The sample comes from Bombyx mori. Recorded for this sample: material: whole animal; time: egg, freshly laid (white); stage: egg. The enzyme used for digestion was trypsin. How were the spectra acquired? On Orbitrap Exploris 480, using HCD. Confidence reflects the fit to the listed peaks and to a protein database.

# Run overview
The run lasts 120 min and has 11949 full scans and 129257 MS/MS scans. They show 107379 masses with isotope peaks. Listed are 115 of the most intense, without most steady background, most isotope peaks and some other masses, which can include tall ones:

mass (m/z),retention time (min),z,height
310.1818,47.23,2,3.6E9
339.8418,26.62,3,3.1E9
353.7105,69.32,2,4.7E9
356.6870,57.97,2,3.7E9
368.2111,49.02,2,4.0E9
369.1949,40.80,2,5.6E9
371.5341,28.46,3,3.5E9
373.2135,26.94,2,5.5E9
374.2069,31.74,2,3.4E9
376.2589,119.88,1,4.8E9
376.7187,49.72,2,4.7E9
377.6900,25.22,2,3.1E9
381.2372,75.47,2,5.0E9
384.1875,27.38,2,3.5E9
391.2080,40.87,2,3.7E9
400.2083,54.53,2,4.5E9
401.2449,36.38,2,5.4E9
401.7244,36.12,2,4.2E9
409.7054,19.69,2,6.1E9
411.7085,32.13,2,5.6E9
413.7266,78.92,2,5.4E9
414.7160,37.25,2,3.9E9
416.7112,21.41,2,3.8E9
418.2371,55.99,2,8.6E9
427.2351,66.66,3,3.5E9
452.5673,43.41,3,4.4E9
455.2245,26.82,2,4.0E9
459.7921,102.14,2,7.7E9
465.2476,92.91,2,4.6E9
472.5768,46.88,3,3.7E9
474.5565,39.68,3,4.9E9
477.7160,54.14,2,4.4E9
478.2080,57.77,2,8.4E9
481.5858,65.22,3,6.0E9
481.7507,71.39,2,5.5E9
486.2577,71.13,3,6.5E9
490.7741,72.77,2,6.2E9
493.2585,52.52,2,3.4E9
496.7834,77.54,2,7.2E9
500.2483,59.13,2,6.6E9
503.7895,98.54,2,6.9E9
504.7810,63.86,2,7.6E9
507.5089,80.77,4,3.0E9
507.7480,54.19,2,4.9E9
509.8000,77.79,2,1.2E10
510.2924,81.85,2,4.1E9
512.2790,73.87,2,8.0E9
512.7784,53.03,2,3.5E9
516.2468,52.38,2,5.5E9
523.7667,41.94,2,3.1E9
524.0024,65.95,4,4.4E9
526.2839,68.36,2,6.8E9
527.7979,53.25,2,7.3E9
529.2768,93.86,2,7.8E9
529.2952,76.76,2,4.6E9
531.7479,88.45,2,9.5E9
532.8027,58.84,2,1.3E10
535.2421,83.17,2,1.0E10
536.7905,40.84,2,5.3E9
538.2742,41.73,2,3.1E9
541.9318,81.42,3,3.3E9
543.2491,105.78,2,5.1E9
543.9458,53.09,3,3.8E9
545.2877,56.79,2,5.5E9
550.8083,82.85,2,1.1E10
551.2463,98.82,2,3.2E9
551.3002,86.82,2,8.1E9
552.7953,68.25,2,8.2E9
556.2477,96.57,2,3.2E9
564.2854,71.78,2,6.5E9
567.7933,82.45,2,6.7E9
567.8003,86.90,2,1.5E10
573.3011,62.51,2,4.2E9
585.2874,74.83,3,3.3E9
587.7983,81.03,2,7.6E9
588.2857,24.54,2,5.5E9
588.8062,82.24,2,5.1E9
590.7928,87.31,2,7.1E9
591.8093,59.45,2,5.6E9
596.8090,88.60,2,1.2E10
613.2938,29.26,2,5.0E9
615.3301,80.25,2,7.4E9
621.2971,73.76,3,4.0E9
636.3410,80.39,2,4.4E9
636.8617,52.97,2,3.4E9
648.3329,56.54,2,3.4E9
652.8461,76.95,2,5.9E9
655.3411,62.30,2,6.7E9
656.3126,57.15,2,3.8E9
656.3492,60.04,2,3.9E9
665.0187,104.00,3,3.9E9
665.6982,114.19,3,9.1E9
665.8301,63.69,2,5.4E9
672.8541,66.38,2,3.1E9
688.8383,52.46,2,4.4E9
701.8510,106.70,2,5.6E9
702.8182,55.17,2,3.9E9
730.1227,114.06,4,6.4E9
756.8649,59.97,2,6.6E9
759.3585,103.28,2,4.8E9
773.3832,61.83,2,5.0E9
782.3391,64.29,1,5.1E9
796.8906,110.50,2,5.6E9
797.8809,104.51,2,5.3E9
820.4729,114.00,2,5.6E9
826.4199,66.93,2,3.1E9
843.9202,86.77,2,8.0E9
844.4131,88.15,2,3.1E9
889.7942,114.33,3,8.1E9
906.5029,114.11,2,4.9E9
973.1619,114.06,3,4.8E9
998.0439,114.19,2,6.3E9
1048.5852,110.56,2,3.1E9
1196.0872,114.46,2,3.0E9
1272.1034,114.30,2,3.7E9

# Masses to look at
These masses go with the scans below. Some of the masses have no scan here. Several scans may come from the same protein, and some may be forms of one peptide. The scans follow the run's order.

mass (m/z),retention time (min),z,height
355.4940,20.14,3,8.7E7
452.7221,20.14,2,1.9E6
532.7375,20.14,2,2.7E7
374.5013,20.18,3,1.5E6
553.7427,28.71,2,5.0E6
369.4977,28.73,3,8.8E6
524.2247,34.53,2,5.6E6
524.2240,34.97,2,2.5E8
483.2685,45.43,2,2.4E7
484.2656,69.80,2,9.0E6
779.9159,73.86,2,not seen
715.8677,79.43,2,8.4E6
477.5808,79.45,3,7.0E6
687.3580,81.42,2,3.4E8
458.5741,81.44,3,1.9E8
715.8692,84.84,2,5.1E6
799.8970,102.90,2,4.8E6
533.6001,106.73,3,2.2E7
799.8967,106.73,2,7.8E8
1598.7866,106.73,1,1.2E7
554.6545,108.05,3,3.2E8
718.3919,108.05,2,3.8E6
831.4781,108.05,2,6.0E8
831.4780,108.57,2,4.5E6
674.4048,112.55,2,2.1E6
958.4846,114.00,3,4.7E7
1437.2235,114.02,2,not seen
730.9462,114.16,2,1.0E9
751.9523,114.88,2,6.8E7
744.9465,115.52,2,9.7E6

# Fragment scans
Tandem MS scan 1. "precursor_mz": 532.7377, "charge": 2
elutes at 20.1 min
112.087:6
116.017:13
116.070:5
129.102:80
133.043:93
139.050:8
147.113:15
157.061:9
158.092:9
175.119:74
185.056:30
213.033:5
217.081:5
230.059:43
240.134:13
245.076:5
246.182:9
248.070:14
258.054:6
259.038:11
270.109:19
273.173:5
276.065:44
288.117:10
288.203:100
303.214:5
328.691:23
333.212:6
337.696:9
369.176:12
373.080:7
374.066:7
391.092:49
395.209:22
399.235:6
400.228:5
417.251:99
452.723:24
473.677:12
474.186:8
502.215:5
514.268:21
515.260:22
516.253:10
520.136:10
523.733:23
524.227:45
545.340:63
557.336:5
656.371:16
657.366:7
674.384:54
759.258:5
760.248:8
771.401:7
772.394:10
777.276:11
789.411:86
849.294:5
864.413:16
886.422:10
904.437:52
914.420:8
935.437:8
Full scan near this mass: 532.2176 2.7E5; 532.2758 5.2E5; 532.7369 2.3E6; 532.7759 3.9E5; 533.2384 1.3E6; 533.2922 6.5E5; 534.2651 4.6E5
Ions assigned: immonium R-NH3 112.087 | a1 133.043 | y1-NH3 158.092 | y1 175.119 | int DE-CO 217.081 | int DE 245.076 | a2 248.070 | b2-H2O 258.054 | y4^2 273.173 | b2 276.065 | y2 288.203 | y5-H2O^2 328.691 | y5^2 337.696 | b3-H2O 373.080 | b3 391.092 | y6^2 395.209 | y3-H2O 399.235 | y7^2 452.723 | int DEKE 502.215 | b4 520.136 | p-H2O^2 523.733 | p-NH3^2 524.227 | y4 545.340 | y5-H2O 656.371 | y5 674.384 | b6-H2O 759.258 | b6-NH3 760.248 | y6-H2O 771.401 | b6 777.276 | y6 789.411 | y7-H2O 886.422 | y7 904.437
Ranked matches:
#1 C[Carbamidomethyl]DDEKELR: almost certain, 99%
From: Apolipophorin protein (I, G1UIS8)

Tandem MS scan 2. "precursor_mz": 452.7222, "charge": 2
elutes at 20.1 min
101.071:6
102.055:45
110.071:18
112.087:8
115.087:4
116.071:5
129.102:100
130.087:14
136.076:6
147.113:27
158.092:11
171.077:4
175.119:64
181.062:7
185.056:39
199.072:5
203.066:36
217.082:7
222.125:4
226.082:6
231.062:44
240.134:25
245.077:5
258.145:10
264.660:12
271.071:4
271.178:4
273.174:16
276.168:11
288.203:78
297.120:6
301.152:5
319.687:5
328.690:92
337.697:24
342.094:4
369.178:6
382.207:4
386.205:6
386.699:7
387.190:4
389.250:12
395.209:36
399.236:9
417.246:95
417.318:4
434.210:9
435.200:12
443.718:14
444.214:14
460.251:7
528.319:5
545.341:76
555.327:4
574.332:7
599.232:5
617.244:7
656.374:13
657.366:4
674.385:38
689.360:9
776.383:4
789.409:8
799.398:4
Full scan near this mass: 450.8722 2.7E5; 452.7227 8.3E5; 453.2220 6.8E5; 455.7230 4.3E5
Compared with scan 1, this peptide measures about 160.03 Da lighter. The two peak together, so the shorter may have broken off the longer in the ion source. Recurring here: that scan's y1, y2, y4, y4^2, y5, y5^2, y6 and y6^2. Shifted by that mass: that scan's b3 to 231.062 (b2 here), b6 to 617.244 (b5 here).
Ions assigned: immonium E 102.055 | immonium R-NH3 112.087 | y1-NH3 158.092 | y1 175.119 | a2 203.066 | int DE-CO 217.082 | b2 231.062 | int EK-H2O 240.134 | int DE 245.077 | int EK 258.145 | y4-NH3^2 264.660 | y2-NH3 271.178 | y4^2 273.174 | y2 288.203 | y5-H2O^2 328.690 | y5^2 337.697 | b3-H2O 342.094 | int EKE-H2O 369.178 | y6-H2O^2 386.205 | y6-NH3^2 386.699 | int EKE 387.190 | y6^2 395.209 | y3-H2O 399.236 | y3 417.246 | p-H2O^2 443.718 | p-NH3^2 444.214 | y4-NH3 528.319 | y4 545.341 | b5-H2O 599.232 | b5 617.244 | y5-H2O 656.374 | y5 674.385 | y6 789.409
Ranked matches:
#1 DDEKELR: almost certain, 99%
From: Apolipophorin protein (I, G1UIS8)

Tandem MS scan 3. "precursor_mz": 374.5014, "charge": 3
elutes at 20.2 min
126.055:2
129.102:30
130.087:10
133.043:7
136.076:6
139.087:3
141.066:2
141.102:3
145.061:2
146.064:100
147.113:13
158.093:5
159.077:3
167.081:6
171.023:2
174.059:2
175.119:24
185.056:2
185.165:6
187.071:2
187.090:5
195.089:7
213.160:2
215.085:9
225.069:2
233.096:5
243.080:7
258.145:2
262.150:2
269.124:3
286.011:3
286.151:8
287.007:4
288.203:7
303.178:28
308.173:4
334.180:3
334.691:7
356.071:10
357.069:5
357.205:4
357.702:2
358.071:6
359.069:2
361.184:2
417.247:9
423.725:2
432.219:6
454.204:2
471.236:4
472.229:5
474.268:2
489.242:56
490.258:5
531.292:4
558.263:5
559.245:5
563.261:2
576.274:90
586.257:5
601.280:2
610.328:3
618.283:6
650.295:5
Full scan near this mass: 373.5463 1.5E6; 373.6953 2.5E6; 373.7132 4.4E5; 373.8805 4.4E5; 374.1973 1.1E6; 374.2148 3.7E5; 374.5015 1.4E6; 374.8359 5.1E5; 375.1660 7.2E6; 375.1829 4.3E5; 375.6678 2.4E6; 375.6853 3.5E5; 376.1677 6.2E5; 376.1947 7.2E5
Ions assigned: a1 133.043 | y1-NH3 158.093 | y1 175.119 | y2 288.203 | y5-H2O^2 357.205 | y3 417.247 | y6^2 423.725 | y7-H2O^2 472.229
Ranked matches:
#1 C[Carbamidomethyl]DDEK[Carbamidomethyl]ELR: less likely, 30%
#2 something else: more likely than not, 70%
From: Apolipophorin protein (I, G1UIS8), if the peptide is right

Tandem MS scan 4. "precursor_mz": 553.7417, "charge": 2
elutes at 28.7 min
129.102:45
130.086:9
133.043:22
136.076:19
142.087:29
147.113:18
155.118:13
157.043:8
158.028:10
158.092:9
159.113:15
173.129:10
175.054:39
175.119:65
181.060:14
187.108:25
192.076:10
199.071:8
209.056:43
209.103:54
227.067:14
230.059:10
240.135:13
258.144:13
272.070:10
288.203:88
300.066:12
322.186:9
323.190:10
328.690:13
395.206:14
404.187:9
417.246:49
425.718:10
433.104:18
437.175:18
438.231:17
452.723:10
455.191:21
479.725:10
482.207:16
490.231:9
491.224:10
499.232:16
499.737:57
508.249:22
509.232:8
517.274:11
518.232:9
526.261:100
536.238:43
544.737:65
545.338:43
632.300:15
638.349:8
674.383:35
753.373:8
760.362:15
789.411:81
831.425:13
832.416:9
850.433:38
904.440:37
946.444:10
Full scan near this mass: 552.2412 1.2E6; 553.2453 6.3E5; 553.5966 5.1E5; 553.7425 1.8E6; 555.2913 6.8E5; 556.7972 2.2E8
Compared with scan 1, the neutral mass is about 42.01 Da heavier. The peaks in common include scan 1's y1, y2, y4, y5, y6, y6^2, y7 and y7^2. Moved by the same mass: that scan's b3 to 433.104.
Ions assigned: immonium C(cam) 133.043 | y1-NH3 158.092 | a1 175.054 | y1 175.119 | y2 288.203 | b2-H2O 300.066 | y5-H2O^2 328.690 | y6^2 395.206 | y3 417.246 | b3 433.104 | y7^2 452.723 | p-H2O^2 544.737 | y4 545.338 | y5 674.383 | y6 789.411 | y7 904.440
Ranked matches:
#1 [Acetyl]-C[Carbamidomethyl]DDEKELR: highly likely, 90%
From: Apolipophorin protein (I, G1UIS8)

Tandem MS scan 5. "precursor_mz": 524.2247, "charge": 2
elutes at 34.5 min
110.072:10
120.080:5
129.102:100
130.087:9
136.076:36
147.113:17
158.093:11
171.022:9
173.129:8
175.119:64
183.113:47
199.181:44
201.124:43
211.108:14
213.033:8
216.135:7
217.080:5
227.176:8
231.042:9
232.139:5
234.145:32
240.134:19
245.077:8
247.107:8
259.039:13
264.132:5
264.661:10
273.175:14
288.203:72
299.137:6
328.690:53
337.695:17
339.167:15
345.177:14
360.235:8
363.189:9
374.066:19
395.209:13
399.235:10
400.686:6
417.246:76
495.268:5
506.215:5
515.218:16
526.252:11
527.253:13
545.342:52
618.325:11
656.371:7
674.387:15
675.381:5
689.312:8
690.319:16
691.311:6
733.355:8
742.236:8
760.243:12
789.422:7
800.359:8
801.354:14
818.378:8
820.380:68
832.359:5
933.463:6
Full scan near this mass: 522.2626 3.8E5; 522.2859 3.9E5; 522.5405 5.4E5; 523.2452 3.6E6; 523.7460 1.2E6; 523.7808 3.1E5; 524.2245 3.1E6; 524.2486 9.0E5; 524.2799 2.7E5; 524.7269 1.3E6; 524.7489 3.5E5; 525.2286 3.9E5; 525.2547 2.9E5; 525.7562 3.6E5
Compared with scan 1, the neutral mass is about 17.03 Da lighter. Recurring here: scan 1's y1, y2, y4, y4^2, y5, y5^2 and y6^2. Shifted by that mass: that scan's b2 to 259.039, b3 to 374.066, b6 to 760.243.
Ions assigned: y1-NH3 158.093 | y1 175.119 | int DE-CO 217.080 | a2 231.042 | int DE 245.077 | b2 259.039 | y4-NH3^2 264.661 | y4^2 273.175 | y2 288.203 | y5-H2O^2 328.690 | y5^2 337.695 | b3 374.066 | y6^2 395.209 | y3-H2O 399.235 | y3 417.246 | p-H2O^2 515.218 | y4 545.342 | y5-H2O 656.371 | y5 674.387 | b6-H2O 742.236 | b6 760.243
Ranked matches:
#1 C[Pyro-carbamidomethyl]DDEKELR: more likely than not, 75%
#2 something else: less likely, 25%
From: Apolipophorin protein (I, G1UIS8), if the peptide is right

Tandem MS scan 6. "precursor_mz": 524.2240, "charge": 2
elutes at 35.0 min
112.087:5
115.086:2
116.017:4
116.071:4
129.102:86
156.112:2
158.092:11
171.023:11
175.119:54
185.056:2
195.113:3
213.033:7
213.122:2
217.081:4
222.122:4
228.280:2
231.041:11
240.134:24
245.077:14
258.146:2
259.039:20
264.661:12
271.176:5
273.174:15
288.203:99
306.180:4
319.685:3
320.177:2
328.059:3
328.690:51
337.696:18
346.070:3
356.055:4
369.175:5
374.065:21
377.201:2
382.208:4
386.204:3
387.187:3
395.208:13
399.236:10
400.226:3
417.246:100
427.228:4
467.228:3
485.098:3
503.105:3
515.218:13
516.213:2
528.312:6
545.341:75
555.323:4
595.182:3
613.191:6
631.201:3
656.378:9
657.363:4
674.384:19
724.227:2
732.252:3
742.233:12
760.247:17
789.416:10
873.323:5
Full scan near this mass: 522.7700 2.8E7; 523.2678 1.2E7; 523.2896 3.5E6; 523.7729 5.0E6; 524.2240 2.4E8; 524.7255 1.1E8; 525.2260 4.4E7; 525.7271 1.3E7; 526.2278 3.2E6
Relative to scan 1, this peptide measures about 17.03 Da lighter. The peaks in common include scan 1's y1, y2, y4, y4^2, y5, y5^2, y6 and y6^2. Shifted by that mass: that scan's b2 to 259.039, b3 to 374.065, b4 to 503.105, b6 to 760.247.
Ions assigned: immonium R-NH3 112.087 | a1 116.017 | y1-NH3 158.092 | y1 175.119 | int DE-CO 217.081 | a2 231.041 | int EK-H2O 240.134 | int DE 245.077 | int EK 258.146 | b2 259.039 | y4-NH3^2 264.661 | y2-NH3 271.176 | y4^2 273.174 | y2 288.203 | y5-H2O^2 328.690 | y5^2 337.696 | a3 346.070 | b3-H2O 356.055 | int EKE-H2O 369.175 | b3 374.065 | y6-H2O^2 386.204 | int EKE 387.187 | y6^2 395.208 | y3-H2O 399.236 | y3 417.246 | b4-H2O 485.098 | b4 503.105 | p-H2O^2 515.218 | y4-NH3 528.312 | y4 545.341 | b5-H2O 613.191 | b5 631.201 | y5-H2O 656.378 | y5-NH3 657.363 | y5 674.384 | a6 732.252 | b6-H2O 742.233 | b6 760.247 | y6 789.416 | b7 873.323
Ranked matches:
#1 C[Pyro-carbamidomethyl]DDEKELR: more likely than not, 75%
#2 something else: less likely, 25%
From: Apolipophorin protein (I, G1UIS8), if the peptide is right

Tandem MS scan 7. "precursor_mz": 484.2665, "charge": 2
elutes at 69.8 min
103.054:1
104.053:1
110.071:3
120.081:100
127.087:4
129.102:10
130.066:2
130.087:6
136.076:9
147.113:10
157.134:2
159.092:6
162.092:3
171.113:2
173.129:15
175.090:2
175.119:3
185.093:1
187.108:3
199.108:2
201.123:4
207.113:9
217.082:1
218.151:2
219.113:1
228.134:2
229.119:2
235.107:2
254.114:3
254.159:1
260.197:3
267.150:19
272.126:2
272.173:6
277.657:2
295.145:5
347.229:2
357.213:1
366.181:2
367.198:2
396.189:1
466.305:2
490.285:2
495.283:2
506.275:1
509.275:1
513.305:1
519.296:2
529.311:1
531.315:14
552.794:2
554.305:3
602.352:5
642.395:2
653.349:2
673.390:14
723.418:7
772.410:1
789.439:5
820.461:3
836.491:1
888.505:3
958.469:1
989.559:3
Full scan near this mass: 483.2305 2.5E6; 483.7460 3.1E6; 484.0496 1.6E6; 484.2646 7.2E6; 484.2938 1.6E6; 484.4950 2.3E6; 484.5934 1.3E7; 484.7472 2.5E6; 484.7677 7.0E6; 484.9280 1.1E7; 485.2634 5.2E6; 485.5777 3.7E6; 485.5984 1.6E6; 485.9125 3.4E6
Ions assigned: immonium F 120.081 | y1-H2O 129.102 | y1-NH3 130.087 | y1 147.113 | int SI-CO 173.129 | int PS 185.093 | int SI 201.123 | int FA 219.113 | int PSS-H2O 254.114 | y2 260.197 | a2 267.150 | int PSS 272.126 | b2 295.145 | y3 347.229 | b3 366.181 | y5-H2O 513.305 | y5 531.315 | y6 602.352 | y7 673.390 | y8 820.461
Ranked matches:
#1 FFAAPSSIK: almost certain, 99%
From: Apolipophorin protein (I, G1UIS8)

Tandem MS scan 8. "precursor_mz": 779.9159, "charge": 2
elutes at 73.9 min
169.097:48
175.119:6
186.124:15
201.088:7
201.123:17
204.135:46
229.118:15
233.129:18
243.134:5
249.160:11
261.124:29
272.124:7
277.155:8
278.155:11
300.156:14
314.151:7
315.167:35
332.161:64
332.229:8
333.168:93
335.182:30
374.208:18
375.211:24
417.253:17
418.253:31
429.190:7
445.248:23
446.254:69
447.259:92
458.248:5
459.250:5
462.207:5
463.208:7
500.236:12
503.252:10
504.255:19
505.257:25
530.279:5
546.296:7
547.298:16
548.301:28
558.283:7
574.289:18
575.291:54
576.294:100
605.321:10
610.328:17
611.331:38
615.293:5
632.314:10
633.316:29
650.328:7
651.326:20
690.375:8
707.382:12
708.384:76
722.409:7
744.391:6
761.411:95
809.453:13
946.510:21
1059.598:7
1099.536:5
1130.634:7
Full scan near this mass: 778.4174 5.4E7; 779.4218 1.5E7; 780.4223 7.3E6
Ions assigned: y1-H2O 186.124 | a2 201.123 | y1 204.135 | b2 229.118 | b3 300.156 | y2 332.229 | b5 500.236 | y6 809.453 | y7 946.510 | y8 1059.598 | b10 1099.536 | y9 1130.634
Ranked matches:
#1 DLAEAIHSYVQKK[Carbamidomethyl]: about even, 40%
#2 something else: about even, 60%
From: Apolipophorin protein (I, G1UIS8), if the peptide is right

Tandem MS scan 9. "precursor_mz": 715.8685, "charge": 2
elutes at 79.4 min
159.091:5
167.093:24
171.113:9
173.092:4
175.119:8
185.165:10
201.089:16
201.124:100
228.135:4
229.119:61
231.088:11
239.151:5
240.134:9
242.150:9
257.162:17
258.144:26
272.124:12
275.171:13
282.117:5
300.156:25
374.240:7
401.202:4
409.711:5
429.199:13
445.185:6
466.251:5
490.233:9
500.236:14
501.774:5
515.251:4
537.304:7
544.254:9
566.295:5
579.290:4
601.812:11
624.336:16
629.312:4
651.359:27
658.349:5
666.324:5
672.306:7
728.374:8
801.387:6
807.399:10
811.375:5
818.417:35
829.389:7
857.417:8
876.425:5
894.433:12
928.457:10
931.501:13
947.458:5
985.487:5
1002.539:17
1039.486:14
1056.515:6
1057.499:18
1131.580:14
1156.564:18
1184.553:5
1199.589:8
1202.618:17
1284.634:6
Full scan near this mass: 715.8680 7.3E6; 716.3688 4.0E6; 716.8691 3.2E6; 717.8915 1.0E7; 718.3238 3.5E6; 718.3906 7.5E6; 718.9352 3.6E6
Ions assigned: int AE-CO 173.092 | int AE 201.089 | a2 201.124 | int VQ 228.135 | b2 229.119 | y2-H2O 257.162 | y2-NH3 258.144 | int AEA 272.124 | y2 275.171 | b3 300.156 | y3 374.240 | y6-NH3^2 401.202 | y6^2 409.711 | b4 429.199 | int H[Carbamidomethyl]SY 445.185 | y7^2 466.251 | b5 500.236 | y8^2 501.774 | y4 537.304 | int H[Carbamidomethyl]SYV 544.254 | y9^2 566.295 | y10^2 601.812 | y5 624.336 | y11^2 658.349 | y6-NH3 801.387 | b7 807.399 | y6 818.417 | b8-H2O 876.425 | b8 894.433 | y7 931.501 | y8 1002.539 | b9-H2O 1039.486 | b9 1057.499 | y9 1131.580 | b10 1156.564 | y10 1202.618 | b11 1284.634
Ranked matches:
#1 DLAEAIH[Carbamidomethyl]SYVQK: highly likely, 90%
From: Apolipophorin protein (I, G1UIS8)

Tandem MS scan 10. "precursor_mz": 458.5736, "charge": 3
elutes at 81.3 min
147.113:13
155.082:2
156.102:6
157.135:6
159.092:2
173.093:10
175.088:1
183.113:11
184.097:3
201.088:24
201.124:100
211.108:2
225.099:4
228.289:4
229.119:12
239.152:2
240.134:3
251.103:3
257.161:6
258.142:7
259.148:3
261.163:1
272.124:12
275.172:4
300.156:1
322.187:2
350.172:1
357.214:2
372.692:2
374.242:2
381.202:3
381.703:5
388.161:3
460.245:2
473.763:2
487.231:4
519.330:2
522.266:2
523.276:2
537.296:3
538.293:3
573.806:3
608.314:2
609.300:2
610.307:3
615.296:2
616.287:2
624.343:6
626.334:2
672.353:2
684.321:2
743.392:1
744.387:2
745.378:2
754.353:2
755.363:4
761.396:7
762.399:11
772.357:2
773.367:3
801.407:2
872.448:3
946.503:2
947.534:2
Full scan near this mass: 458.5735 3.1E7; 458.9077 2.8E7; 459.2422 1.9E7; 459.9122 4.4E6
Compared with scan 9, this peptide measures about 57.02 Da lighter. Shared peaks include scan 9's b2, b3, y2 and y3. Moved by the same mass, divided by the ion's charge: scan 9's y6 to 761.396, y6^2 to 381.202.
Ions assigned: y1 147.113 | int AE-CO 173.093 | int AE 201.088 | a2 201.124 | b2-H2O 211.108 | int HS 225.099 | b2 229.119 | int SY 251.103 | y2-H2O 257.161 | int AEA 272.124 | y2 275.172 | b3 300.156 | int AIH 322.187 | int SYV 350.172 | y3-NH3 357.214 | y6-NH3^2 372.692 | y3 374.242 | y6^2 381.202 | int HSY 388.161 | int HSYV 487.231 | y6-H2O 743.392 | y6 761.396
Ranked matches:
#1 DLAEAIHSYVQK: almost certain, 99%
From: Apolipophorin protein (I, G1UIS8)

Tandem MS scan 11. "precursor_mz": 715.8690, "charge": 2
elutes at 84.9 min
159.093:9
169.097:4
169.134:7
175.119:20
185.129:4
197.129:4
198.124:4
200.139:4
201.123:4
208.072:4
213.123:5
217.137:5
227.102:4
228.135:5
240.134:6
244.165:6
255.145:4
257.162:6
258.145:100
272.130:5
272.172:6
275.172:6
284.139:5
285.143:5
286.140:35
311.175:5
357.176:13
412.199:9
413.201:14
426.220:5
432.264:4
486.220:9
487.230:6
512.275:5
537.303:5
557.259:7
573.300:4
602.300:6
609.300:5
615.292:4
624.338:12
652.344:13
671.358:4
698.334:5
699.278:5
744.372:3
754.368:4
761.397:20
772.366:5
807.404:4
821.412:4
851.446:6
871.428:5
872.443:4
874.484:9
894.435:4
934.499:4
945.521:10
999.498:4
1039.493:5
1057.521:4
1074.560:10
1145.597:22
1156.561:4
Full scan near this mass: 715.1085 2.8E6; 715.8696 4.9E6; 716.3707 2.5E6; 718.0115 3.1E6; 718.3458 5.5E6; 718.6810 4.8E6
Ions assigned: int LA 185.129 | int VQ-CO 200.139 | int VQ 228.135 | y2-H2O 257.162 | a2 258.145 | y2 275.172 | b2 286.140 | b3 357.176 | b4 486.220 | int HSYV 487.230 | y4 537.303 | b5 557.259 | y10^2 573.300 | y5 624.338 | y6-NH3 744.372 | y6 761.397 | b7 807.404 | y7 874.484 | b8 894.435 | y8 945.521 | b9-H2O 1039.493 | y9-NH3 1057.521 | y9 1074.560 | y10 1145.597 | b10 1156.561
Ranked matches:
#1 [Carbamidomethyl]-DLAEAIHSYVQK: about even, 45%
#2 D[Carbamidomethyl]LAEAIHSYVQK: less likely, 25%
#3 something else: less likely, 30%
From: Apolipophorin protein (I, G1UIS8), if the peptide is right

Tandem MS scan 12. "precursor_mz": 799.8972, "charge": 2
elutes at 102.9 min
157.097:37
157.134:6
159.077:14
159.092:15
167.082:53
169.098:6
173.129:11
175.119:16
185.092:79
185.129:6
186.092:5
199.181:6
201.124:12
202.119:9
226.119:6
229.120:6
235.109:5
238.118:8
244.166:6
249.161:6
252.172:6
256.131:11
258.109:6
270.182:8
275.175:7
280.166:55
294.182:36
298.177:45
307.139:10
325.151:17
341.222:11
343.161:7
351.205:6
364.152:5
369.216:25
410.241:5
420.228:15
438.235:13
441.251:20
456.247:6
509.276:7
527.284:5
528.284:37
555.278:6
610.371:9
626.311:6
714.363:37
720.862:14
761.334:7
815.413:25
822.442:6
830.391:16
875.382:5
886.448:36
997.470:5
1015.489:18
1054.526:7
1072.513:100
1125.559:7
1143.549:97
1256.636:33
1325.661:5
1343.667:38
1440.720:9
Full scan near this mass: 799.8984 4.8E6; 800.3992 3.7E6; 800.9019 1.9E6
Ions assigned: int PS-CO 157.097 | int LA-CO 157.134 | b2 159.077 | immonium W 159.092 | int PS-H2O 167.082 | int AP 169.098 | int SL-CO 173.129 | int PS 185.092 | int LA 185.129 | int SL 201.124 | int SF 235.109 | b3-H2O 238.118 | b3 256.131 | int AGE 258.109 | int PSL-H2O 280.166 | y2 294.182 | int PSL 298.177 | b4-H2O 325.151 | b4 343.161 | int APSL 369.216 | b5-H2O 438.235 | y3 441.251 | b5 456.247 | b6-H2O 509.276 | b6 527.284 | y4 528.284 | int PSLAGE 555.278 | y5 714.363 | y13^2 720.862 | y6 815.413 | y7 886.448 | y8 1015.489 | y9 1072.513 | y10 1143.549 | y11 1256.636 | y12-H2O 1325.661 | y12 1343.667 | y13 1440.720
Ranked matches:
#1 SAPSLAGEATWSFFK: almost certain, 99%
From: Apolipophorin protein (I, G1UIS8)

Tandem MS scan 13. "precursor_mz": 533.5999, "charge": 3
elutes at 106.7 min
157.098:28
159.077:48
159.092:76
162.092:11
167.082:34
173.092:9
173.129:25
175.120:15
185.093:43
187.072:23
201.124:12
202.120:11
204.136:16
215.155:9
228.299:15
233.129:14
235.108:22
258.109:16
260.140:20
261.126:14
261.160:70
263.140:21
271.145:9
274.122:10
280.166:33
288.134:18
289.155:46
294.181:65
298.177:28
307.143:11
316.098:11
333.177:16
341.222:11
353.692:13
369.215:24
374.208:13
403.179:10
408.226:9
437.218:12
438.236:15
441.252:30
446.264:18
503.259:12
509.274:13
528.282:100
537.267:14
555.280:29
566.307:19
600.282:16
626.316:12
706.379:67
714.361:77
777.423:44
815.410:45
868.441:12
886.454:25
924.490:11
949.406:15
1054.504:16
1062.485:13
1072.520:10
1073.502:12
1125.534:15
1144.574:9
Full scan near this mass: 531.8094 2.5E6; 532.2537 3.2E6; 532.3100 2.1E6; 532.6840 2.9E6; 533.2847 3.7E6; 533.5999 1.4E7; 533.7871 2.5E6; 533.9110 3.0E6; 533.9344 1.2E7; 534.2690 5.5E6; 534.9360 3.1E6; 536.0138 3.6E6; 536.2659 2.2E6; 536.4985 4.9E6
Same neutral mass as scan 12, at another charge, but 4 min later. Shared peaks include scan 12's b2, y2, y3, y4, y5, y6, y7 and y9.
Ions assigned: b2 159.077 | immonium W 159.092 | int AGE 258.109 | int PSL-H2O 280.166 | y2 294.181 | int PSL 298.177 | int APSL 369.215 | b5-H2O 438.236 | y3 441.252 | b6-H2O 509.274 | y4 528.282 | int PSLAGE 555.280 | y5 714.361 | y6 815.410 | y7-H2O 868.441 | y7 886.454 | y9-H2O 1054.504 | y9 1072.520 | y10-H2O 1125.534
Ranked matches:
#1 SAPSLAGEATWSFFK: almost certain, 99%
From: Apolipophorin protein (I, G1UIS8)

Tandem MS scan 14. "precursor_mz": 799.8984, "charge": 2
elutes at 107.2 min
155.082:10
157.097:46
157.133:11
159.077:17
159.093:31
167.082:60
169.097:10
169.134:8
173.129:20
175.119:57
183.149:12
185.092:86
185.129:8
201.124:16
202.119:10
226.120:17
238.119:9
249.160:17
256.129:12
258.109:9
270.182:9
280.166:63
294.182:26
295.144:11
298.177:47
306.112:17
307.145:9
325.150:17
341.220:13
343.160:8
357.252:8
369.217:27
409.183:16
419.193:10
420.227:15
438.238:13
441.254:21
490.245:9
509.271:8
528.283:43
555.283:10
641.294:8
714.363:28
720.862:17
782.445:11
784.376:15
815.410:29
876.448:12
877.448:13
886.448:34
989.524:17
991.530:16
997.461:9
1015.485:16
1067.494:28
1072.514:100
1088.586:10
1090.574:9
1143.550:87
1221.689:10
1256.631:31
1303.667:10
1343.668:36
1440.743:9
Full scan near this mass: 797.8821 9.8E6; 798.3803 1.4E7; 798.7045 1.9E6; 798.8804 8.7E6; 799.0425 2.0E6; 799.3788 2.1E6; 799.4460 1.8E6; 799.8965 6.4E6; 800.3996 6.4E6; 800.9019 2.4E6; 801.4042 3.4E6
The same precursor as scan 12, but 4 min later. Shared peaks include that scan's y6, y7, y8, y9, y10, y11, y12 and y13^2.
Ions assigned: int PS-CO 157.097 | int LA-CO 157.133 | b2 159.077 | immonium W 159.093 | int PS-H2O 167.082 | int AP 169.097 | int SL-CO 173.129 | int PS 185.092 | int LA 185.129 | int SL 201.124 | b3-H2O 238.119 | b3 256.129 | int AGE 258.109 | int PSL-H2O 280.166 | y2 294.182 | int FF 295.144 | int PSL 298.177 | b4-H2O 325.150 | b4 343.160 | int APSL 369.217 | b5-H2O 438.238 | y3 441.254 | b6-H2O 509.271 | y4 528.283 | int PSLAGE 555.283 | y5 714.363 | y13^2 720.862 | y6 815.410 | y7 886.448 | y8 1015.485 | y9 1072.514 | y10 1143.550 | y11 1256.631 | y12 1343.668
Ranked matches:
#1 SAPSLAGEATWSFFK: almost certain, 99%
From: Apolipophorin protein (I, G1UIS8)

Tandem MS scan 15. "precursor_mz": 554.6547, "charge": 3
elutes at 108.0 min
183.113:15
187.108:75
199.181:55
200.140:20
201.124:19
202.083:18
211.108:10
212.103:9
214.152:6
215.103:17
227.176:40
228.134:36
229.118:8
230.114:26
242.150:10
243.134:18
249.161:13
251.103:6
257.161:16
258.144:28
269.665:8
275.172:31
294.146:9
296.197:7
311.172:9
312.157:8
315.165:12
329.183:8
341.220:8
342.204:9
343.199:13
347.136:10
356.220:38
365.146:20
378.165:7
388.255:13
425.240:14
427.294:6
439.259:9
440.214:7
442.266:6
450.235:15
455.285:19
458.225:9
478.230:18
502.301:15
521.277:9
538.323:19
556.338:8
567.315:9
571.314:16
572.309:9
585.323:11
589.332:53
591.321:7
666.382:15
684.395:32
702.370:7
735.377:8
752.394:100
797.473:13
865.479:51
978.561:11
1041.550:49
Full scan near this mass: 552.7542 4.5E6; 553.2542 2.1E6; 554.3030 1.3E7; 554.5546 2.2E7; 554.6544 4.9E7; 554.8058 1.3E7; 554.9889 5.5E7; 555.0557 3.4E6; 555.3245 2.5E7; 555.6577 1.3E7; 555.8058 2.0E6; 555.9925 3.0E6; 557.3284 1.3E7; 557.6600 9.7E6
Ions assigned: int VT-H2O 183.113 | a2 199.181 | int NI-CO 200.140 | int VT 201.124 | int SN 202.083 | int EV-H2O 211.108 | int TQ-H2O 212.103 | b2 227.176 | int NI 228.134 | int EV 229.118 | int TQ 230.114 | int QI 242.150 | int LE 243.134 | int YS 251.103 | y2-H2O 257.161 | y2-NH3 258.144 | y2 275.172 | int VTQ-H2O 311.172 | int SNI 315.165 | int VTQ 329.183 | int LEV 342.204 | int TQI 343.199 | int YSN-H2O 347.136 | b3 356.220 | int YSN 365.146 | y3 388.255 | a4 427.294 | int VTQI 442.266 | b4 455.285 | int EVTQ 458.225 | int LYSN 478.230 | y4 502.301 | b5-H2O 538.323 | b5 556.338 | y5-H2O 571.314 | y5-NH3 572.309 | y5 589.332 | b6-H2O 666.382 | b6 684.395 | y6-NH3 735.377 | y6 752.394 | b7 797.473 | y7 865.479 | y8 978.561
Ranked matches:
#1 ILEVTQILYSNIQK: almost certain, 99%
From: Apolipophorin protein (I, G1UIS8)

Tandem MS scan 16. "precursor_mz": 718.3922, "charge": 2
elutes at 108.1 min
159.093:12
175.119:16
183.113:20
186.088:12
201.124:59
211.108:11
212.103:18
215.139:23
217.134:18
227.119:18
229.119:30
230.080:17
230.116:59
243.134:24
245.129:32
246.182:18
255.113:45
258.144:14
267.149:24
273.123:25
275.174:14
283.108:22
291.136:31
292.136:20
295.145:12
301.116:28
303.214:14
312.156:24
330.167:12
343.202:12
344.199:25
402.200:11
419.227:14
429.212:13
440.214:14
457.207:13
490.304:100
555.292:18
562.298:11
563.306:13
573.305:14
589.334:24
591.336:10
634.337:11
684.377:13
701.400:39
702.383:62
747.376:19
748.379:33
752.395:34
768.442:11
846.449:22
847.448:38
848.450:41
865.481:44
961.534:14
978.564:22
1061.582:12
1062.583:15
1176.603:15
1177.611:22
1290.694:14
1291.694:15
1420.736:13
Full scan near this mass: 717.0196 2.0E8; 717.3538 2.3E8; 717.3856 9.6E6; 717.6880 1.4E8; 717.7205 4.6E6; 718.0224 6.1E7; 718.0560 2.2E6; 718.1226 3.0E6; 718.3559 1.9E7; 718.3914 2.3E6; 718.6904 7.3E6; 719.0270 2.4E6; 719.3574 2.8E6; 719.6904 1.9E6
Against scan 15, this peptide measures about 226.17 Da lighter. The two peak together, so the shorter may have broken off the longer in the ion source. Shared peaks include scan 15's y2, y5, y6, y7 and y8. Shifted by that mass: scan 15's b4 to 229.119 (b2 here), b5 to 330.167 (b3 here).
Ions assigned: a2 201.124 | b2-H2O 211.108 | b2 229.119 | y2-NH3 258.144 | y2 275.174 | b3-H2O 312.156 | b3 330.167 | b4-H2O 440.214 | y5 589.334 | y6 752.395 | y7-NH3 848.450 | y7 865.481 | y8-NH3 961.534 | y8 978.564
Ranked matches:
#1 EVTQILYSNIQK: almost certain, 99%
From: Apolipophorin protein (I, G1UIS8)

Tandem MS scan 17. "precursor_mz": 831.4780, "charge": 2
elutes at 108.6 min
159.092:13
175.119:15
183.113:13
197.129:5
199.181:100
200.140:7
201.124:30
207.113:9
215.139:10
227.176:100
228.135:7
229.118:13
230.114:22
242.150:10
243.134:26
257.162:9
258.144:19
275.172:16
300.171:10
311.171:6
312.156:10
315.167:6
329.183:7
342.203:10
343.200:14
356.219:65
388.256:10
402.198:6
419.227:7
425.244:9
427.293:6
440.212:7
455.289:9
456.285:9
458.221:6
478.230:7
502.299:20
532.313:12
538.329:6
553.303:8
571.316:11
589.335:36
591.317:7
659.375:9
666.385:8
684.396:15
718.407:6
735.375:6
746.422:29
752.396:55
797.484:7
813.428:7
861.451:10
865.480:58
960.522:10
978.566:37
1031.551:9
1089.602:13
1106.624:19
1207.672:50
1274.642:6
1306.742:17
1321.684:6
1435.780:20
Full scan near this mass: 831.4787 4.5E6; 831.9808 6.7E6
Same neutral mass as scan 15, at another charge. The peaks in common include scan 15's b7, y2, y3, y4, y5, y6, y7 and y8.
Ions assigned: int VT-H2O 183.113 | a2 199.181 | int NI-CO 200.140 | int VT 201.124 | int LE-CO 215.139 | b2 227.176 | int NI 228.135 | int EV 229.118 | int TQ 230.114 | int QI 242.150 | int LE 243.134 | y2-H2O 257.162 | y2-NH3 258.144 | y2 275.172 | int VTQ-H2O 311.171 | int SNI 315.167 | int VTQ 329.183 | int LEV 342.203 | int TQI 343.200 | b3 356.219 | y3 388.256 | a4 427.293 | b4 455.289 | int TQIL 456.285 | int LYSN 478.230 | y4 502.299 | b5-H2O 538.329 | y5-H2O 571.316 | y5 589.335 | b6-H2O 666.385 | b6 684.396 | y6-NH3 735.375 | y6 752.396 | b7 797.484 | y7 865.480 | y8 978.566 | y9-NH3 1089.602 | y9 1106.624 | y10 1207.672 | y11 1306.742 | y12 1435.780
Ranked matches:
#1 ILEVTQILYSNIQK: almost certain, 99%
From: Apolipophorin protein (I, G1UIS8)

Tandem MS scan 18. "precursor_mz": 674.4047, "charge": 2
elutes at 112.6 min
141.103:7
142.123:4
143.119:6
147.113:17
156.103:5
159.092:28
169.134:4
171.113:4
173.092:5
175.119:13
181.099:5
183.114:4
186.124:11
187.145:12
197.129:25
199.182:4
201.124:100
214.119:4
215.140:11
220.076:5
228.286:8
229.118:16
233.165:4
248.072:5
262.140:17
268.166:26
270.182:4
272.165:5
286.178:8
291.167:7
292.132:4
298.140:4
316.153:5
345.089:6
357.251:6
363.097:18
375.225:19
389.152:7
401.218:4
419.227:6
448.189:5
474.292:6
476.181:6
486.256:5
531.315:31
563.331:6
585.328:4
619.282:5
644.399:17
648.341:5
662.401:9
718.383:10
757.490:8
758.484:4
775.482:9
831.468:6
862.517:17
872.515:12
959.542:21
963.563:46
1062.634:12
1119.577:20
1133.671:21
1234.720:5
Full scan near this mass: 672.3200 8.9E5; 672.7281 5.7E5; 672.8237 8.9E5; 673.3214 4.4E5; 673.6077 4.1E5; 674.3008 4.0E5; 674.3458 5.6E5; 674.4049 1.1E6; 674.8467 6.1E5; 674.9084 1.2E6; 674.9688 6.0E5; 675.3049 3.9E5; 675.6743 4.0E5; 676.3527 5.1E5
Ions assigned: y1 175.119 | a2 187.145 | b2-H2O 197.129 | b2 215.140 | b3-H2O 268.166 | b3 286.178 | y4 563.331 | y5 662.401 | y6 775.482 | y7 862.517 | y8 963.563 | y9 1062.634 | y10 1133.671 | y11 1234.720
Ranked matches:
#1 ITAVTSLVQFLR: almost certain, 99%
From: Apolipophorin protein (I, G1UIS8)

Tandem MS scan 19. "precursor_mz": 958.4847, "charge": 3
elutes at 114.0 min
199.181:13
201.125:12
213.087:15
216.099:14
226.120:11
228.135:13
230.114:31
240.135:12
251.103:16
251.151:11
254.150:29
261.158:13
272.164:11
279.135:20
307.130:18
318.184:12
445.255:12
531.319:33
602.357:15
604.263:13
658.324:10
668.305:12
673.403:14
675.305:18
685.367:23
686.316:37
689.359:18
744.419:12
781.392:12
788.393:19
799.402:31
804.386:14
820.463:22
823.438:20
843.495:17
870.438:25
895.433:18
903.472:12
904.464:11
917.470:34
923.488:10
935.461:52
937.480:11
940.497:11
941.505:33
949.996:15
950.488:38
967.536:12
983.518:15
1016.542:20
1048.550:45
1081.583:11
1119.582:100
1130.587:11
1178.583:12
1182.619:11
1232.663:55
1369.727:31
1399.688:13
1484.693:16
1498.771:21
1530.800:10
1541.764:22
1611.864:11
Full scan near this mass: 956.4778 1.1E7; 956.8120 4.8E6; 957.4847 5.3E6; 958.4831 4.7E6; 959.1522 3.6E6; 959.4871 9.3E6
Compared with scan 7, the neutral mass is about 1905.91 Da heavier. The peaks in common include scan 7's y5, y6, y7 and y8.
Ions assigned: b2-NH3 213.087 | b2 230.114 | y5 531.319 | y6 602.357 | y7 673.403 | y8 820.463 | b8 903.472 | y9-NH3 950.488 | y9 967.536 | b9 1016.542 | y10 1081.583 | b10 1130.587 | y11 1182.619 | y14 1541.764
Ranked matches:
#1 TQLNEFGIINTTPDFTNFFAAPSSIK: highly likely, 90%
From: Apolipophorin protein (I, G1UIS8)

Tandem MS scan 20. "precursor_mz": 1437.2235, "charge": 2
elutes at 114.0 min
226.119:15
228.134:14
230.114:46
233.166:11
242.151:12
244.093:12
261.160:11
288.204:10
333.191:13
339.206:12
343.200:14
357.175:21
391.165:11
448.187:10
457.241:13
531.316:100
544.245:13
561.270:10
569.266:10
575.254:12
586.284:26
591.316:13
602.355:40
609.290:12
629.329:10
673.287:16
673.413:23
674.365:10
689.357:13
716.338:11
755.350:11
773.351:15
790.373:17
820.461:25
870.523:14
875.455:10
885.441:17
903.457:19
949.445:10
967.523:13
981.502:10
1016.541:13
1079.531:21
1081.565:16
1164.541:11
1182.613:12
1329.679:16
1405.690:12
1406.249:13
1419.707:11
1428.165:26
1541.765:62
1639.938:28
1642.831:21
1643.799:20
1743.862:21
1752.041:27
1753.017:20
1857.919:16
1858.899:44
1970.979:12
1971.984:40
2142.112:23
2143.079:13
Same neutral mass as scan 19, at another charge and at about the same time. The peaks in common include scan 19's b9, y5, y6, y8, y9, y10, y11 and y14.
Ions assigned: int LN 228.134 | b2 230.114 | int QL 242.151 | int NE 244.093 | b3 343.200 | int LNE 357.175 | b4 457.241 | y5 531.316 | b5-NH3 569.266 | b5 586.284 | y6 602.355 | b6-NH3 716.338 | b7-NH3 773.351 | b7 790.373 | y8 820.461 | b8-H2O 885.441 | b8 903.457 | y9 967.523 | b9 1016.541 | y10 1081.565 | y11 1182.613 | y12 1329.679 | y14 1541.765 | y15 1642.831 | y16 1743.862 | y17 1857.919 | y18 1970.979
Ranked matches:
#1 TQLNEFGIINTTPDFTNFFAAPSSIK: almost certain, 99%
From: Apolipophorin protein (I, G1UIS8)

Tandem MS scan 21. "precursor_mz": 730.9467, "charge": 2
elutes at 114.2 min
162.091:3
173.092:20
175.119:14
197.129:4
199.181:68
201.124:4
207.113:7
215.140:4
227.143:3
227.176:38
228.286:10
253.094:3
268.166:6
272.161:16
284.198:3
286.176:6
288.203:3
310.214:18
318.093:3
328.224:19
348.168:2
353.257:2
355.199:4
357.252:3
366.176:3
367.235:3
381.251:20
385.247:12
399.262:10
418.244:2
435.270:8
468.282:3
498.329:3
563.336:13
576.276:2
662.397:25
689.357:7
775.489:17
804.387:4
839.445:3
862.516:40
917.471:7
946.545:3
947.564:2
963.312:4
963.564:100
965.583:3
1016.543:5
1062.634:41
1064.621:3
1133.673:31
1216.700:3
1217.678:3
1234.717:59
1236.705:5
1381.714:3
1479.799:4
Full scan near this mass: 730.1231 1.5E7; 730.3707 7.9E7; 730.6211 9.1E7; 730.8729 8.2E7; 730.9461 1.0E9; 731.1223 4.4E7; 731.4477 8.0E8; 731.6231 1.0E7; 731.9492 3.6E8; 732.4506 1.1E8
Against scan 18, this peptide measures about 113.08 Da heavier. The peaks in common include that scan's y4, y5, y6, y7, y8, y9, y10 and y11. Shifted by that mass: that scan's b2 to 328.224 (b3 here), b3 to 399.262 (b4 here).
Ions assigned: int TA 173.092 | y1 175.119 | int IT-H2O 197.129 | a2 199.181 | int VT 201.124 | int IT 215.140 | b2 227.176 | int ITA-H2O 268.166 | int TAV 272.161 | int ITA 286.176 | y2 288.203 | b3-H2O 310.214 | b3 328.224 | b4-H2O 381.251 | int ITAV 385.247 | b4 399.262 | y3-NH3 418.244 | y3 435.270 | b5 498.329 | y4 563.336 | y5 662.397 | y6 775.489 | y7 862.516 | y8-NH3 946.545 | y8 963.564 | y9 1062.634 | y10 1133.673 | y11-H2O 1216.700 | y11-NH3 1217.678 | y11 1234.717
Ranked matches:
#1 LITAVTSLVQFLR: almost certain, 99%
From: Apolipophorin protein (I, G1UIS8)

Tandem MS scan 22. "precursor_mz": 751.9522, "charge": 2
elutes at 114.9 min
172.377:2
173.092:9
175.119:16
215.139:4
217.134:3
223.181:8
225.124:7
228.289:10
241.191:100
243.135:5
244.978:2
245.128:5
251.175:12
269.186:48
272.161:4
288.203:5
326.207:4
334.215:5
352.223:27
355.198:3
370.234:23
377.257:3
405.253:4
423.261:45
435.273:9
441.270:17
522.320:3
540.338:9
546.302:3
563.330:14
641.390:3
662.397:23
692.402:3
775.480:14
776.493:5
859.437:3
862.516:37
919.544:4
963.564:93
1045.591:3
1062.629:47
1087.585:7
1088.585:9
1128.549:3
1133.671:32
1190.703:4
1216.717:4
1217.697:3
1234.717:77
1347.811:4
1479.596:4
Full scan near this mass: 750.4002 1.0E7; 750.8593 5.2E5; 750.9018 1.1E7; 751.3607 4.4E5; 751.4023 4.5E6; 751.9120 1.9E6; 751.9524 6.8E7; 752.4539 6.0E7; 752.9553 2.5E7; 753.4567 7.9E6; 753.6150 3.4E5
Compared with scan 21, this peptide measures about 42.01 Da heavier. Recurring here: scan 21's y4, y5, y6, y7, y8, y9, y10 and y11. Shifted by that mass: scan 21's b2 to 269.186, b3 to 370.234, b4 to 441.270, b5 to 540.338.
Ions assigned: int TA 173.092 | y1 175.119 | int IT 215.139 | a2 241.191 | b2-H2O 251.175 | b2 269.186 | int TAV 272.161 | y2 288.203 | b3-H2O 352.223 | b3 370.234 | b4-H2O 423.261 | y3 435.273 | b4 441.270 | b5 540.338 | y4-NH3 546.302 | y4 563.330 | b6 641.390 | y5 662.397 | y6 775.480 | y7 862.516 | y8 963.564 | y9 1062.629 | y10 1133.671 | y11-H2O 1216.717 | y11-NH3 1217.697 | y11 1234.717 | y12 1347.811
Ranked matches:
#1 [Acetyl]-LITAVTSLVQFLR: more likely than not, 65%
#2 something else: less likely, 35%
From: Apolipophorin protein (I, G1UIS8), if the peptide is right

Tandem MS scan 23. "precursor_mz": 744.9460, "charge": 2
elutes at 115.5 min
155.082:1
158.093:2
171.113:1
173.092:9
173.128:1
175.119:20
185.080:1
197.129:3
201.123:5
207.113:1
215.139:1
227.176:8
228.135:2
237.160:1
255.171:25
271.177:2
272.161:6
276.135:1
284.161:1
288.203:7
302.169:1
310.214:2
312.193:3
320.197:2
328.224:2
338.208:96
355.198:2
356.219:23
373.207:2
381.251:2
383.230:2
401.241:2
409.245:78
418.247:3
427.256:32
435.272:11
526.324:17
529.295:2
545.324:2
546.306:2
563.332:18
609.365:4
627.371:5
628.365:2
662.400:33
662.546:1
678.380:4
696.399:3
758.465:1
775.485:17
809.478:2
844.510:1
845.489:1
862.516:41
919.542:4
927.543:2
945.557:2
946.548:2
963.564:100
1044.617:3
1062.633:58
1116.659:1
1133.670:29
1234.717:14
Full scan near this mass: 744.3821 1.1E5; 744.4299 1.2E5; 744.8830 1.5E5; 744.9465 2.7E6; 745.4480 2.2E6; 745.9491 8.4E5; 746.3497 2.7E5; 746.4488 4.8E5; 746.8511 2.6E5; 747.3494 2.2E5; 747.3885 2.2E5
Relative to scan 21, this peptide measures about 28.00 Da heavier. Recurring here: that scan's y4, y5, y6, y7, y8, y9, y10 and y11. Shifted by that mass: that scan's b2 to 255.171, b3 to 356.219, b4 to 427.256, b5 to 526.324.
Ions assigned: int TA-H2O 155.082 | y1-NH3 158.093 | int AV 171.113 | int TA 173.092 | int VT-CO 173.128 | y1 175.119 | int IT-H2O 197.129 | int VT 201.123 | int IT 215.139 | a2 227.176 | int VQ 228.135 | b2-H2O 237.160 | b2 255.171 | y2-NH3 271.177 | int TAV 272.161 | int QF 276.135 | int TSL-H2O 284.161 | y2 288.203 | int TSL 302.169 | a3 328.224 | b3-H2O 338.208 | b3 356.219 | int TAVT 373.207 | int VTSL 401.241 | b4-H2O 409.245 | y3-NH3 418.247 | b4 427.256 | y3 435.272 | b5 526.324 | y4-H2O 545.324 | y4-NH3 546.306 | y4 563.332 | b6-H2O 609.365 | b6 627.371 | y5 662.400 | b7-H2O 696.399 | y6-NH3 758.465 | y6 775.485 | b8-H2O 809.478 | y7-H2O 844.510 | y7-NH3 845.489 | y7 862.516 | y8-H2O 945.557 | y8 963.564 | y9-H2O 1044.617 | y9 1062.633 | y10 1133.670 | y11 1234.717
Ranked matches:
#1 [Formyl]-LITAVTSLVQFLR: highly likely, 90%
From: Apolipophorin protein (I, G1UIS8)

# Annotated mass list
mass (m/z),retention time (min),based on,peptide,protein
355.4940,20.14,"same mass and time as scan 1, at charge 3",C[Carbamidomethyl]DDEKELR,I
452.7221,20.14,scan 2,DDEKELR,I
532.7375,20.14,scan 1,C[Carbamidomethyl]DDEKELR,I
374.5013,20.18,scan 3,C[Carbamidomethyl]DDEK[Carbamidomethyl]ELR (only a guess),"I, if the peptide is right"
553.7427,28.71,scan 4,[Acetyl]-C[Carbamidomethyl]DDEKELR,I
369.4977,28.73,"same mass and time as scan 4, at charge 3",[Acetyl]-C[Carbamidomethyl]DDEKELR,I
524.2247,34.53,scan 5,C[Pyro-carbamidomethyl]DDEKELR (uncertain),"I, if the peptide is right"
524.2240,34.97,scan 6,C[Pyro-carbamidomethyl]DDEKELR (uncertain),"I, if the peptide is right"
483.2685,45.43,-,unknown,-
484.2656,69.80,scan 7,FFAAPSSIK,I
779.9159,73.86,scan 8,DLAEAIHSYVQKK[Carbamidomethyl] (only a guess),"I, if the peptide is right"
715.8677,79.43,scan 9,DLAEAIH[Carbamidomethyl]SYVQK,I
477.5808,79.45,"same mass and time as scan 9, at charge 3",DLAEAIH[Carbamidomethyl]SYVQK,I
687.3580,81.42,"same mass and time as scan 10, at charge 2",DLAEAIHSYVQK,I
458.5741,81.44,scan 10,DLAEAIHSYVQK,I
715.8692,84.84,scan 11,[Carbamidomethyl]-DLAEAIHSYVQK (only a guess),"I, if the peptide is right"
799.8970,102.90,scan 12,SAPSLAGEATWSFFK,I
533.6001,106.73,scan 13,SAPSLAGEATWSFFK,I
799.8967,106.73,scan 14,SAPSLAGEATWSFFK,I
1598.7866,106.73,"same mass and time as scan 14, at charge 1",SAPSLAGEATWSFFK,I
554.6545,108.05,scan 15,ILEVTQILYSNIQK,I
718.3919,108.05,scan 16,EVTQILYSNIQK,I
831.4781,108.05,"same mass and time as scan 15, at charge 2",ILEVTQILYSNIQK,I
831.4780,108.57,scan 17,ILEVTQILYSNIQK,I
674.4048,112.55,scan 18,ITAVTSLVQFLR,I
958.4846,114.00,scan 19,TQLNEFGIINTTPDFTNFFAAPSSIK,I
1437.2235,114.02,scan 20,TQLNEFGIINTTPDFTNFFAAPSSIK,I
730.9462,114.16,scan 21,LITAVTSLVQFLR,I
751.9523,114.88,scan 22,[Acetyl]-LITAVTSLVQFLR (uncertain),"I, if the peptide is right"
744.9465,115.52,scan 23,[Formyl]-LITAVTSLVQFLR,I

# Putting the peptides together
- Scans 1, 2, 4, 7, 9, 10, 12, 13, 14, 15, 16, 17, 18, 19, 20, 21 and 23: 10 peptides of Apolipophorin protein (I, G1UIS8). These scans cover residues 2606-2619, 2628-2639, 2646-2653 and 2659-2712 of its 3317 residues. Scans 3, 5, 6, 8, 11 and 22 may belong here too.